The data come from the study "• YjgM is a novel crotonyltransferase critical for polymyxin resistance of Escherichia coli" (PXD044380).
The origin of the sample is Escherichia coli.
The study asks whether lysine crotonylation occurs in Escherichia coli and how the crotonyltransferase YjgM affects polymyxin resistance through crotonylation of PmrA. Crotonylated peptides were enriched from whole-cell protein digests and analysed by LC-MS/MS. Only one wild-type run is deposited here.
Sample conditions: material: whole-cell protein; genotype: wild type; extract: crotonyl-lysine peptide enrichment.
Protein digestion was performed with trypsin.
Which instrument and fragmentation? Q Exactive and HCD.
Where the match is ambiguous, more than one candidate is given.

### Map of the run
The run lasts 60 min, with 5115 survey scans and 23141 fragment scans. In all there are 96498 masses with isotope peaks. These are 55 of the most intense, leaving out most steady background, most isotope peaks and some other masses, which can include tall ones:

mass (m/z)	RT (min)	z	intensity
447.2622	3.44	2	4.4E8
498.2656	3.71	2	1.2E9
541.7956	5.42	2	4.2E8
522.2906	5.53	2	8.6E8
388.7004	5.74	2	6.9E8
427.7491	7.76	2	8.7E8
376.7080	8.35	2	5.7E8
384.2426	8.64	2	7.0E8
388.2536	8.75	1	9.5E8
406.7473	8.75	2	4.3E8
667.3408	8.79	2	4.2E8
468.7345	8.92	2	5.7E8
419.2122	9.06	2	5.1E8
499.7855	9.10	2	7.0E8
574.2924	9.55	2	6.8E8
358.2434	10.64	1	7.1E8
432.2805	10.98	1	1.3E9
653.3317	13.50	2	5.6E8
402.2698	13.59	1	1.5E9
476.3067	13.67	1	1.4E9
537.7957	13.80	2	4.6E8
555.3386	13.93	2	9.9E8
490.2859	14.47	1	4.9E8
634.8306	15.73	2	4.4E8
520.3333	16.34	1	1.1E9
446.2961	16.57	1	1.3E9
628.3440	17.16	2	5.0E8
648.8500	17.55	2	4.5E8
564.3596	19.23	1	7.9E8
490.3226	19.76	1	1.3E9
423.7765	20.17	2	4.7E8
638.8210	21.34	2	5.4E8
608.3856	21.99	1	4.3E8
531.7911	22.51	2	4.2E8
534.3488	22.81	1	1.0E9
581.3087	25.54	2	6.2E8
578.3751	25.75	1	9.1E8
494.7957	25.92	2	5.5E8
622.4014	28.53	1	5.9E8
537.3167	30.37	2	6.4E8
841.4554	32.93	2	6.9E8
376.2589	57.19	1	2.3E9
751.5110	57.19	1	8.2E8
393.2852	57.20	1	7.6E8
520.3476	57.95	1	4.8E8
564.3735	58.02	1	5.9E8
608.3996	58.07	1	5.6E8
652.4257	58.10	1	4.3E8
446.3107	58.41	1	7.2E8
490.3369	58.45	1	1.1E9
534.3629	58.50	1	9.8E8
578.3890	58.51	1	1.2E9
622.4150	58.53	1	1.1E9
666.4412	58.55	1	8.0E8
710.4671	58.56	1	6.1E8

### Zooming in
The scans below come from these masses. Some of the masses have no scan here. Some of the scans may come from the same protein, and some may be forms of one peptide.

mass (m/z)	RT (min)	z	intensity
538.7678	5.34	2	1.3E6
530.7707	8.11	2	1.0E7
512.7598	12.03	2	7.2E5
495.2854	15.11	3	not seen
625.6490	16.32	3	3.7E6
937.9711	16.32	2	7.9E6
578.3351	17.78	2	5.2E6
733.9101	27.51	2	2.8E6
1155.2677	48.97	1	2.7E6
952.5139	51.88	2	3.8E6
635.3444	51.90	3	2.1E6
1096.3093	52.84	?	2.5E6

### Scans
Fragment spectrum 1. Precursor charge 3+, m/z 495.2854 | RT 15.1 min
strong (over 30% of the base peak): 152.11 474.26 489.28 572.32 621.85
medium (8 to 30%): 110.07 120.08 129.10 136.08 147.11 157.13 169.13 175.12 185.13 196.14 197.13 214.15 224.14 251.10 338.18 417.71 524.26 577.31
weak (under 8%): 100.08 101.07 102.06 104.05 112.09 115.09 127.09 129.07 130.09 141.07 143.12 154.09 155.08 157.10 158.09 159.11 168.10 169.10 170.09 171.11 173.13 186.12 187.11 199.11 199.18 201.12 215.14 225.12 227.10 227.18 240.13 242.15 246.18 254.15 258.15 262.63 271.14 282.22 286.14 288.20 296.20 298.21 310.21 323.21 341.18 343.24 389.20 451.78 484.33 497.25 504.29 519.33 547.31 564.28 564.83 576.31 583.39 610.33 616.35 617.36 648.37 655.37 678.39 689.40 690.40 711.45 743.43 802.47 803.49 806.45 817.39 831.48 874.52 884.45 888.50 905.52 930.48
Top hit: QLVK(cr)LGGRPEYR
How sure: 0.99
From: Ribose-5-phosphate isomerase A (rpiA, P0A7Z2)
Peak annotations: 101.07 a_1, 102.06 E immonium, 112.09 R-NH3 immonium, 136.08 Y immonium, 158.09 y_1-NH3, 175.12 y_1, 214.15 a_2, 224.14 b_2-H2O, 225.12 b_2-NH3, 242.15 b_2, 323.21 b_3-H2O, 338.18 y_2, 389.20 y_6++, 417.71 y_7++, 451.78 b_8-H2O++, 474.26 y_8++, 489.28 parent-H2O+++, 519.33 b_4-H2O, 564.28 y_4, 564.83 b_10-H2O++, 572.32 y_9++, 621.85 y_10++, 655.37 b_11++, 678.39 y_11++, 817.39 y_7-NH3, 930.48 y_8-NH3

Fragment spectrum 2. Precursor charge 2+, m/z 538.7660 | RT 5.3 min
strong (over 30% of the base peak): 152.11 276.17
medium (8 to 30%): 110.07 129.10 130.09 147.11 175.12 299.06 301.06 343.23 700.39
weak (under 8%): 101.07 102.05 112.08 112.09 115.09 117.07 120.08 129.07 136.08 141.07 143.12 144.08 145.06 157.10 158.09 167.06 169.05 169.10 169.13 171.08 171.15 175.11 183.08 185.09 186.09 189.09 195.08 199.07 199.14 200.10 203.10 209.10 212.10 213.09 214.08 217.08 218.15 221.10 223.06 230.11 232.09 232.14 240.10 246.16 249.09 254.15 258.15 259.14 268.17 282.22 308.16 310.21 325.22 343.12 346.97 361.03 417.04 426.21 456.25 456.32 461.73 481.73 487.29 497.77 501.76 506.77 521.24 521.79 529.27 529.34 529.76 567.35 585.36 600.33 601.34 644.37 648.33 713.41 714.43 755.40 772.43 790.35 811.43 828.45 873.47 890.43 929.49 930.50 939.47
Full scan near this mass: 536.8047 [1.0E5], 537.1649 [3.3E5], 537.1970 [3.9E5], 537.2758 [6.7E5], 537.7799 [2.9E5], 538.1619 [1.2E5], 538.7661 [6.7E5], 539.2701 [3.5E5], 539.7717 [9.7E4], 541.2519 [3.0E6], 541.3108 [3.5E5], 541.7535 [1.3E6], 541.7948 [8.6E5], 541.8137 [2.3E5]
Top hit: M(ox)TQDELK(cr)K
How sure: 0.90
From: Ribose-5-phosphate isomerase A (rpiA, P0A7Z2)
Peak annotations: 101.07 Q immonium, 102.05 E immonium, 129.10 y_1-H2O, 130.09 y_1-NH3, 147.11 y_1, 185.09 b_2-CH4SO, 221.10 a_2, 249.09 b_2, 325.22 y_2-H2O, 343.23 y_2, 456.32 y_3, 506.77 parent-CH4SO++, 529.76 parent-H2O++, 567.35 y_4-H2O, 585.36 y_4, 700.39 y_5, 811.43 y_6-NH3, 828.45 y_6, 929.49 y_7

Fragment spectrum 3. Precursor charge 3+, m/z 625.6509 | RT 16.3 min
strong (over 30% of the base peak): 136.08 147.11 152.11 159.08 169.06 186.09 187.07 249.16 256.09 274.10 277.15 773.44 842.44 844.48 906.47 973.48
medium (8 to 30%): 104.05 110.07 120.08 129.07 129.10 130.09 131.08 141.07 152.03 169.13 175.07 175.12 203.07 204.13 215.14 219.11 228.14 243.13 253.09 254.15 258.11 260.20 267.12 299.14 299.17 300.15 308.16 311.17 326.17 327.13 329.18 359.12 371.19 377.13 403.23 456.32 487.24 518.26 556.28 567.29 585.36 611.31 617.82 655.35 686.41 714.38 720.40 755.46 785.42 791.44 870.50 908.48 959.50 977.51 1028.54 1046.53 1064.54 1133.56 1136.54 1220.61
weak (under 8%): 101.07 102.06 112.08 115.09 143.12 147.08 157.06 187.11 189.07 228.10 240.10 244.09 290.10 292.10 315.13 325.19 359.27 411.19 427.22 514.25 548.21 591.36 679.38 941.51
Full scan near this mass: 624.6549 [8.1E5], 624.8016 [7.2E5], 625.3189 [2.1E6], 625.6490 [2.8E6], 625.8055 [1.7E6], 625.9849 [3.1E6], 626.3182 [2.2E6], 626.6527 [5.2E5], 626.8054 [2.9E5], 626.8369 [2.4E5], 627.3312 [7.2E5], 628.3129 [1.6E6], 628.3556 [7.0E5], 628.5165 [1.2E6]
Top hit: GQIEGAVSSSDASTEK(cr)LK
How sure: 0.99
From: Ribose-5-phosphate isomerase A (rpiA, P0A7Z2)
Peak annotations: 101.07 Q immonium, 102.06 E immonium, 129.10 y_1-H2O, 130.09 y_1-NH3, 147.11 y_1, 169.06 b_2-NH3, 186.09 b_2, 228.14 internal-GAV, 240.10 internal-EGA-H2O, 256.09 internal-SDA-H2O, 258.11 internal-EGA, 260.20 y_2, 274.10 internal-SDA, 290.10 internal-SSD, 299.17 b_3, 300.15 internal-IEG, 371.19 internal-QIE, 377.13 internal-SSSD, 411.19 b_4-NH3, 456.32 y_3, 514.25 internal-STEK(cr), 556.28 b_6, 567.29 y_10++, 585.36 y_4, 655.35 b_7, 686.41 y_5, 773.44 y_6, 844.48 y_7, 941.51 y_8-H2O, 959.50 y_8, 1028.54 y_9-H2O, 1046.53 y_9, 1133.56 y_10, 1220.61 y_11

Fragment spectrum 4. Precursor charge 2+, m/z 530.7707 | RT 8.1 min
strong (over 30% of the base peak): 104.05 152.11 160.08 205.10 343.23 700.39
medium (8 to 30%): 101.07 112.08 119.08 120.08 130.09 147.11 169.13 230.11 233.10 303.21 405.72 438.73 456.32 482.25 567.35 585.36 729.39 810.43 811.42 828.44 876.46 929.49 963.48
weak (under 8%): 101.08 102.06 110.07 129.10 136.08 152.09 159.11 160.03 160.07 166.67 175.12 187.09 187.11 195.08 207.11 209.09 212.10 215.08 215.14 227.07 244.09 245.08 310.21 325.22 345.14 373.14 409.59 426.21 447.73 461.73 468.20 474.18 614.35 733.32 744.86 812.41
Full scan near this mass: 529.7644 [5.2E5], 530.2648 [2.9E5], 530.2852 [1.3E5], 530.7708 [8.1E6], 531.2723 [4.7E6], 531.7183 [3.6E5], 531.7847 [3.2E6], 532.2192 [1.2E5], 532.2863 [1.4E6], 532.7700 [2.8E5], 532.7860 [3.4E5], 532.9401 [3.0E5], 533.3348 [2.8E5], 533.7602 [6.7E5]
Against scan 2, this peptide measures about 15.99 Da lighter. Shared peaks include scan 2's y_1, y_2, y_3, y_4, y_5, y_6 and y_7. Shifted by that mass: scan 2's b_2 to 233.10.
Top hit: MTQDELK(cr)K
How sure: 0.99
From: Ribose-5-phosphate isomerase A (rpiA, P0A7Z2)
Peak annotations: 101.07 Q immonium, 102.06 E immonium, 104.05 M immonium, 129.10 y_1-H2O, 130.09 y_1-NH3, 147.11 y_1, 205.10 a_2, 212.10 internal-TQ-H2O, 215.08 b_2-H2O, 227.07 internal-DE-H2O, 230.11 internal-TQ, 233.10 b_2, 244.09 internal-QD, 245.08 internal-DE, 310.21 internal-LK(cr), 325.22 y_2-H2O, 343.23 y_2, 345.14 internal-TQD, 373.14 internal-QDE, 405.72 y_6-H2O++, 456.32 y_3, 567.35 y_4-H2O, 585.36 y_4, 700.39 y_5, 810.43 y_6-H2O, 811.42 y_6-NH3, 828.44 y_6, 929.49 y_7

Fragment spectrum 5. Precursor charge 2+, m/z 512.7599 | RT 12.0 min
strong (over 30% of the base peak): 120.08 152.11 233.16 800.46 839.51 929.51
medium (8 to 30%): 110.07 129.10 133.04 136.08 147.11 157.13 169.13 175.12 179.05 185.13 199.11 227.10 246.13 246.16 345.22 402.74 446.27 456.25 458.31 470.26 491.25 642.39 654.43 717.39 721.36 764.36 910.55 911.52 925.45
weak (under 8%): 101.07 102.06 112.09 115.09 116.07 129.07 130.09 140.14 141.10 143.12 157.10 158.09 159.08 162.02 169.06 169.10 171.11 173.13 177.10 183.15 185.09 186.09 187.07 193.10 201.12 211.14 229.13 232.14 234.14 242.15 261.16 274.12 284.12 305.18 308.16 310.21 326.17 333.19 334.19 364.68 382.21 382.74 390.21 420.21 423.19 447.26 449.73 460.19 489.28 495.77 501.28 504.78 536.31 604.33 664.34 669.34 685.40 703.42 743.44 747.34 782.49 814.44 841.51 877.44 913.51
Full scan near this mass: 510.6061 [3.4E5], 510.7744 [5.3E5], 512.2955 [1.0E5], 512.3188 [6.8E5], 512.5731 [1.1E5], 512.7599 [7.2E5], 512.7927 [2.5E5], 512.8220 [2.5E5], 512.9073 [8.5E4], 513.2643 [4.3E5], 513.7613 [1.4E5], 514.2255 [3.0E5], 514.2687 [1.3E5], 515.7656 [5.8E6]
Top hit: FIC(cam)IADASK
How sure: 0.99
From: Ribose-5-phosphate isomerase A (rpiA, P0A7Z2)
Peak annotations: 120.08 F immonium, 129.10 y_1-H2O, 130.09 y_1-NH3, 133.04 C(cam) immonium, 147.11 y_1, 233.16 a_2, 234.14 y_2, 246.13 y_5++, 261.16 b_2, 305.18 y_3, 420.21 y_4, 491.25 y_5, 604.33 y_6, 747.34 y_7-NH3, 764.36 y_7

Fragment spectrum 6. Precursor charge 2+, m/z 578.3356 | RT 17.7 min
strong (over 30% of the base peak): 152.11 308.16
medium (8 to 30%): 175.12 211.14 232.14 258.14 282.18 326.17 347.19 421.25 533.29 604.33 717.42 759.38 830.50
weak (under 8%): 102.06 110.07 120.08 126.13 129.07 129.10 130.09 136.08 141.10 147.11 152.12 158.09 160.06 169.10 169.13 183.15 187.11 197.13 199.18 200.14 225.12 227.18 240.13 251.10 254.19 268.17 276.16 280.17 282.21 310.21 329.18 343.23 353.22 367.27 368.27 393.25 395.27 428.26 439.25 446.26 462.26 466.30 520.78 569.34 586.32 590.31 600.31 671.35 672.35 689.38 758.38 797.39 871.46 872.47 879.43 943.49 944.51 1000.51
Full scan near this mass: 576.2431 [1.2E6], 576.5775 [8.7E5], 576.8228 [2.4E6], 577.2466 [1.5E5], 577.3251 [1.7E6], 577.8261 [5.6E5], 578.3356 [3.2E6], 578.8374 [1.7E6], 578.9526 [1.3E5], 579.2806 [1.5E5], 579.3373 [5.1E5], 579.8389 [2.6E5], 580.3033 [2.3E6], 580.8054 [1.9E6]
Top hit: EK(cr)IIASVAEK
How sure: 0.99
From: Ribose-5-phosphate isomerase A (rpiA, P0A7Z2)
Peak annotations: 102.06 a_1, 129.10 y_1-H2O, 130.09 y_1-NH3, 147.11 y_1, 169.10 internal-SV-H2O, 187.11 internal-SV, 199.18 internal-II-CO, 227.18 internal-II, 258.14 y_2-H2O, 276.16 y_2, 308.16 b_2-H2O, 310.21 internal-K(cr)I, 326.17 b_2, 329.18 y_3-H2O, 347.19 y_3, 421.25 b_3-H2O, 439.25 b_3, 446.26 y_4, 533.29 y_5, 586.32 y_6-H2O, 604.33 y_6, 717.42 y_7, 830.50 y_8

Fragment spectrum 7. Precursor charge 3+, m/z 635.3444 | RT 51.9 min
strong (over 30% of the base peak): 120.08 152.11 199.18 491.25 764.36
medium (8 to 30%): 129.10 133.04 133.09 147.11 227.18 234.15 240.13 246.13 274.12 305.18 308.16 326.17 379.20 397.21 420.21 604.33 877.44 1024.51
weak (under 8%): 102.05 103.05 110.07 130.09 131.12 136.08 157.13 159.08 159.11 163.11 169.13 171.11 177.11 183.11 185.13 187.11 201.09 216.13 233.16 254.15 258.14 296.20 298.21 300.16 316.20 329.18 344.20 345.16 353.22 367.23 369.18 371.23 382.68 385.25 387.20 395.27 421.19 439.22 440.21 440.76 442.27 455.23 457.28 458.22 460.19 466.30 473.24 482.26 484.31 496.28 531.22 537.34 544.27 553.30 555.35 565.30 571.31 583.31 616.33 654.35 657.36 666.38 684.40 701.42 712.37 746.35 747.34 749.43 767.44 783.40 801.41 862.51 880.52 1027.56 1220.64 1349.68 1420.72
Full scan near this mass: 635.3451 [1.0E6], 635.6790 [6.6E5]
Compared with scan 5, the neutral mass is about 879.51 Da heavier. Shared peaks include scan 5's y_1, y_2, y_3, y_4, y_5, y_5++, y_6 and y_7.
Top hit: IIASVAEK(cr)FIC(cam)IADASK
How sure: 0.99
From: Ribose-5-phosphate isomerase A (rpiA, P0A7Z2)
Peak annotations: 102.05 E immonium, 120.08 F immonium, 129.10 y_1-H2O, 130.09 y_1-NH3, 133.04 C(cam) immonium, 147.11 y_1, 157.13 internal-IA-CO, 159.08 internal-AS, 159.11 internal-SV-CO, 171.11 internal-VA, 185.13 internal-IA, 187.11 internal-SV, 199.18 a_2, 201.09 internal-AE, 216.13 y_2-H2O, 227.18 b_2, 234.15 y_2, 240.13 internal-ASV-H2O, 246.13 y_5++, 258.14 internal-ASV, 274.12 internal-IC(cam), 298.21 b_3, 300.16 internal-VAE, 305.18 y_3, 308.16 internal-EK(cr)-H2O, 316.20 internal-K(cr)F-CO, 326.17 internal-EK(cr), 329.18 internal-ASVA, 344.20 internal-K(cr)F, 345.16 internal-C(cam)IA, 367.23 b_4-H2O, 371.23 internal-IASV, 379.20 internal-AEK(cr)-H2O, 382.68 y_7++, 385.25 b_4, 397.21 internal-AEK(cr), 420.21 y_4, 421.19 internal-FIC(cam), 439.22 y_8++, 440.76 b_8++, 457.28 internal-K(cr)FI, 460.19 internal-C(cam)IAD, 466.30 b_5-H2O, 473.24 y_5-H2O, 484.31 b_5, 491.25 y_5, 496.28 internal-VAEK(cr), 537.34 b_6-H2O, 544.27 internal-AEK(cr)F, 555.35 b_6, 604.33 y_6, 666.38 b_7-H2O, 684.40 b_7, 746.35 y_7-H2O, 747.34 y_7-NH3, 764.36 y_7, 862.51 b_8-H2O, 877.44 y_8, 880.52 b_8, 1024.51 y_9, 1220.64 y_10, 1349.68 y_11, 1420.72 y_12

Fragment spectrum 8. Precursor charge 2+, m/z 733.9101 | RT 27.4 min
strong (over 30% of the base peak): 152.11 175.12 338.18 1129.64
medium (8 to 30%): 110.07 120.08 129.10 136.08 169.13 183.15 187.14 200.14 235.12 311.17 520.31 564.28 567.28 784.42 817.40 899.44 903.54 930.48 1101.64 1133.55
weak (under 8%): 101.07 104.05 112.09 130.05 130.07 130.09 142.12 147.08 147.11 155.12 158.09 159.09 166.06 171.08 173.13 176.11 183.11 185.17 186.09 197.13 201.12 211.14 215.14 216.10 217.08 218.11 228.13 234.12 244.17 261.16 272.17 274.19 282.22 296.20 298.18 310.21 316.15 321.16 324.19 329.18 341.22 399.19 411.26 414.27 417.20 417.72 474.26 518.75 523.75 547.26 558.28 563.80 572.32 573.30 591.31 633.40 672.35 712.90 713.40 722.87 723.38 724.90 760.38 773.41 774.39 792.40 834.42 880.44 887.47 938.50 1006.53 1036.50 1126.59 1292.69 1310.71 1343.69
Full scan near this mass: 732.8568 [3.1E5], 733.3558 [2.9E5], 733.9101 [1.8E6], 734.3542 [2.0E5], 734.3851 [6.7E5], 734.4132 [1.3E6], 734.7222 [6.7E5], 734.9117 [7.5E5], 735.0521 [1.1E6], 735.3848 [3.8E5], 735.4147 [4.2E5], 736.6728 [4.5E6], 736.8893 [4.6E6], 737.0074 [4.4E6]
Relative to scan 1, this peptide measures about 17.03 Da lighter. The peaks in common include scan 1's y_1, y_2, y_4, y_7++, y_8++ and y_9++.
Top hit: (pyro)-QLVK(cr)LGGRPEYR
How sure: 0.99
From: Ribose-5-phosphate isomerase A (rpiA, P0A7Z2)
Peak annotations: 101.07 Q immonium, 112.09 R-NH3 immonium, 136.08 Y immonium, 158.09 y_1-NH3, 175.12 y_1, 197.13 a_2, 228.13 internal-LGG, 296.20 a_3, 321.16 y_2-NH3, 324.19 b_3, 338.18 y_2, 417.72 y_7++, 474.26 y_8++, 520.31 b_4, 547.26 y_4-NH3, 563.80 y_9-NH3++, 564.28 y_4, 572.32 y_9++, 633.40 b_5, 724.90 parent-H2O++, 760.38 y_6-NH3, 817.40 y_7-NH3, 834.42 y_7, 903.54 b_8, 930.48 y_8-NH3, 1101.64 a_10, 1129.64 b_10, 1292.69 b_11

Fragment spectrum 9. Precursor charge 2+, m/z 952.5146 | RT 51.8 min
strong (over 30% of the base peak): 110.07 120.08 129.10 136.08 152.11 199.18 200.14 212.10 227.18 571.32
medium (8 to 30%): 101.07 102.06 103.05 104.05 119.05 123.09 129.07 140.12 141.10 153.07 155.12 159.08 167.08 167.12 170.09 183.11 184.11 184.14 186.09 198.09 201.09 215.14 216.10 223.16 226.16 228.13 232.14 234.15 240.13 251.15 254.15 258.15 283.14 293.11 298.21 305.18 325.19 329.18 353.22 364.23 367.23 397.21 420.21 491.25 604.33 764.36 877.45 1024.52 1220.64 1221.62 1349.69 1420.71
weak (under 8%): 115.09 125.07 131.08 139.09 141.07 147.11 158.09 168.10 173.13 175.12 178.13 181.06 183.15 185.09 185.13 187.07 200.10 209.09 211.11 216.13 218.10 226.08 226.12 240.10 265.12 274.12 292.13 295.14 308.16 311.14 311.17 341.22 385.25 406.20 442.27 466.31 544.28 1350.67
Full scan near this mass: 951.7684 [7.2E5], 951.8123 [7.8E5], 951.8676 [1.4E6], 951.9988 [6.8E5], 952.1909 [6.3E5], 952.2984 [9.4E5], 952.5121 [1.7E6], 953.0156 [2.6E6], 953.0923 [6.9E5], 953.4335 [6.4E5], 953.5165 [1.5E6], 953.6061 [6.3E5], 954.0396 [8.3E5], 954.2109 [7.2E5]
Same neutral mass as scan 7, in a different charge state and at about the same time. Recurring here: scan 7's y_5, y_6, y_7, y_8, y_9, y_10, y_11 and y_12.
Top hit: IIASVAEK(cr)FIC(cam)IADASK
How sure: 0.99
From: Ribose-5-phosphate isomerase A (rpiA, P0A7Z2)
Peak annotations: 102.06 E immonium, 120.08 F immonium, 129.10 y_1-H2O, 147.11 y_1, 199.18 a_2, 216.13 y_2-H2O, 227.18 b_2, 234.15 y_2, 240.13 internal-ASV-H2O, 258.15 internal-ASV, 298.21 b_3, 305.18 y_3, 329.18 internal-ASVA, 367.23 b_4-H2O, 385.25 b_4, 397.21 internal-AEK(cr), 420.21 y_4, 466.31 b_5-H2O, 491.25 y_5, 544.28 internal-AEK(cr)F, 604.33 y_6, 764.36 y_7, 877.45 y_8, 1024.52 y_9, 1220.64 y_10, 1349.69 y_11, 1420.71 y_12

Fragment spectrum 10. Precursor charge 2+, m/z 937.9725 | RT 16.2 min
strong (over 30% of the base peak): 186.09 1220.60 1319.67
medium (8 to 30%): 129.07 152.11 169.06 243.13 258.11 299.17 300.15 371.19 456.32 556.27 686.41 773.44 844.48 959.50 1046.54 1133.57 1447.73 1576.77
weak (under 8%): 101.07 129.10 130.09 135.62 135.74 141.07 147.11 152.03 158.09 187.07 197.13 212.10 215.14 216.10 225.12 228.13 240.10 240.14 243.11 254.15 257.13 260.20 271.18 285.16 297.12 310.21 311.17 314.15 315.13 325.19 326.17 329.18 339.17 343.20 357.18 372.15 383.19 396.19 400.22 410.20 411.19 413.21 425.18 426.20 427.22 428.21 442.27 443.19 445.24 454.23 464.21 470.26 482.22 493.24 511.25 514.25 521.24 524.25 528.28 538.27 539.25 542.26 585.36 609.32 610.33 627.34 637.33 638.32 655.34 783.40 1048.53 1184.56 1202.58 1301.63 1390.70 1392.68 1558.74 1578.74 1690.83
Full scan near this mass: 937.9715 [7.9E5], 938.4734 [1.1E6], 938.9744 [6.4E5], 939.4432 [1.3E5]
The same neutral mass as scan 3, at another charge and at about the same time. Shared peaks include that scan's y_4, y_5, y_6, y_7, y_8, y_9, y_10 and y_11.
Top hit: GQIEGAVSSSDASTEK(cr)LK
How sure: 0.99
From: Ribose-5-phosphate isomerase A (rpiA, P0A7Z2)
Peak annotations: 101.07 Q immonium, 129.07 internal-GA, 129.10 y_1-H2O, 130.09 y_1-NH3, 147.11 y_1, 158.09 a_2, 169.06 b_2-NH3, 186.09 b_2, 187.07 internal-EG, 215.14 internal-IE-CO, 225.12 internal-IE-H2O, 228.13 internal-GAV, 240.10 internal-EGA-H2O, 243.13 internal-IE, 258.11 internal-EGA, 260.20 y_2, 271.18 a_3, 299.17 b_3, 300.15 internal-IEG, 310.21 internal-K(cr)L, 326.17 internal-EK(cr), 357.18 internal-EGAV, 371.19 internal-QIE, 400.22 a_4, 410.20 b_4-H2O, 411.19 b_4-NH3, 427.22 internal-TEK(cr), 428.21 b_4, 456.32 y_3, 514.25 internal-STEK(cr), 528.28 a_6, 538.27 b_6-H2O, 539.25 b_6-NH3, 556.27 b_6, 585.36 y_4, 627.34 a_7, 637.33 b_7-H2O, 638.32 b_7-NH3, 655.34 b_7, 686.41 y_5, 773.44 y_6, 844.48 y_7, 959.50 y_8, 1046.54 y_9, 1133.57 y_10, 1202.58 y_11-H2O, 1220.60 y_11, 1319.67 y_12, 1390.70 y_13, 1447.73 y_14, 1576.77 y_15

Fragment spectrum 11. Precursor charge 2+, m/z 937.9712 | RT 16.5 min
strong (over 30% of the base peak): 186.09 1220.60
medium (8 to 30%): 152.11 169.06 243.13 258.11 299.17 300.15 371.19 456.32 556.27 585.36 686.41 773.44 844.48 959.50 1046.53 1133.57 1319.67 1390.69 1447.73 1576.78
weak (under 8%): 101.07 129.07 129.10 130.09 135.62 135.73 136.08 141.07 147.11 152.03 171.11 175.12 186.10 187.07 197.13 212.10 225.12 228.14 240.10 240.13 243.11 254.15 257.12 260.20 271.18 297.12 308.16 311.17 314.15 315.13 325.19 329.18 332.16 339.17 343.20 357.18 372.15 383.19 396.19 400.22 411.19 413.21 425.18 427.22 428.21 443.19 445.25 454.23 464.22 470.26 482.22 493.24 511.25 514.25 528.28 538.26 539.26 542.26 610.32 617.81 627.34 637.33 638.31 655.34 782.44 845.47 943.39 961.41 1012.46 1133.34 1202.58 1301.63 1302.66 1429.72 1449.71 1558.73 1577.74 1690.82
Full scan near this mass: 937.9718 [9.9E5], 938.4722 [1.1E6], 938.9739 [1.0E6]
Same precursor as scan 10 and at about the same time. Shared peaks include that scan's y_7, y_8, y_9, y_10, y_11, y_12, y_14 and y_15.
Top hit: GQIEGAVSSSDASTEK(cr)LK
How sure: 0.99
From: Ribose-5-phosphate isomerase A (rpiA, P0A7Z2)
Peak annotations: 101.07 Q immonium, 129.07 internal-GA, 129.10 y_1-H2O, 130.09 y_1-NH3, 147.11 y_1, 169.06 b_2-NH3, 171.11 internal-AV, 186.09 b_2, 187.07 internal-EG, 225.12 internal-IE-H2O, 228.14 internal-GAV, 240.10 internal-EGA-H2O, 243.13 internal-IE, 258.11 internal-EGA, 260.20 y_2, 271.18 a_3, 299.17 b_3, 357.18 internal-EGAV, 371.19 internal-QIE, 400.22 a_4, 411.19 b_4-NH3, 427.22 internal-TEK(cr), 428.21 b_4, 456.32 y_3, 514.25 internal-STEK(cr), 528.28 a_6, 538.26 b_6-H2O, 556.27 b_6, 585.36 y_4, 627.34 a_7, 637.33 b_7-H2O, 638.31 b_7-NH3, 655.34 b_7, 686.41 y_5, 773.44 y_6, 844.48 y_7, 959.50 y_8, 1046.53 y_9, 1133.57 y_10, 1202.58 y_11-H2O, 1220.60 y_11, 1319.67 y_12, 1429.72 y_14-H2O, 1447.73 y_14, 1576.78 y_15

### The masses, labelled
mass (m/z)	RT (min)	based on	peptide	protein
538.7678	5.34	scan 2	M(ox)TQDELK(cr)K	rpiA
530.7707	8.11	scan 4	MTQDELK(cr)K	rpiA
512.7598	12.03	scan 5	FIC(cam)IADASK	rpiA
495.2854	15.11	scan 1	QLVK(cr)LGGRPEYR	rpiA
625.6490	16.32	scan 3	GQIEGAVSSSDASTEK(cr)LK	rpiA
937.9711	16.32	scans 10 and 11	GQIEGAVSSSDASTEK(cr)LK	rpiA
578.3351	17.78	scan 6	EK(cr)IIASVAEK	rpiA
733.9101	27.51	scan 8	(pyro)-QLVK(cr)LGGRPEYR	rpiA
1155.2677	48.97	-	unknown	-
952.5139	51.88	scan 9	IIASVAEK(cr)FIC(cam)IADASK	rpiA
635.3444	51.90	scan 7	IIASVAEK(cr)FIC(cam)IADASK	rpiA
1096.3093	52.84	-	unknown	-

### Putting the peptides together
- Scans 1, 2, 3, 4, 5, 6, 7, 8, 9, 10 and 11: 6 peptides of Ribose-5-phosphate isomerase A (rpiA, P0A7Z2). These scans cover residues 1-8, 44-61, 103-121 and 146-157 of its 219 residues.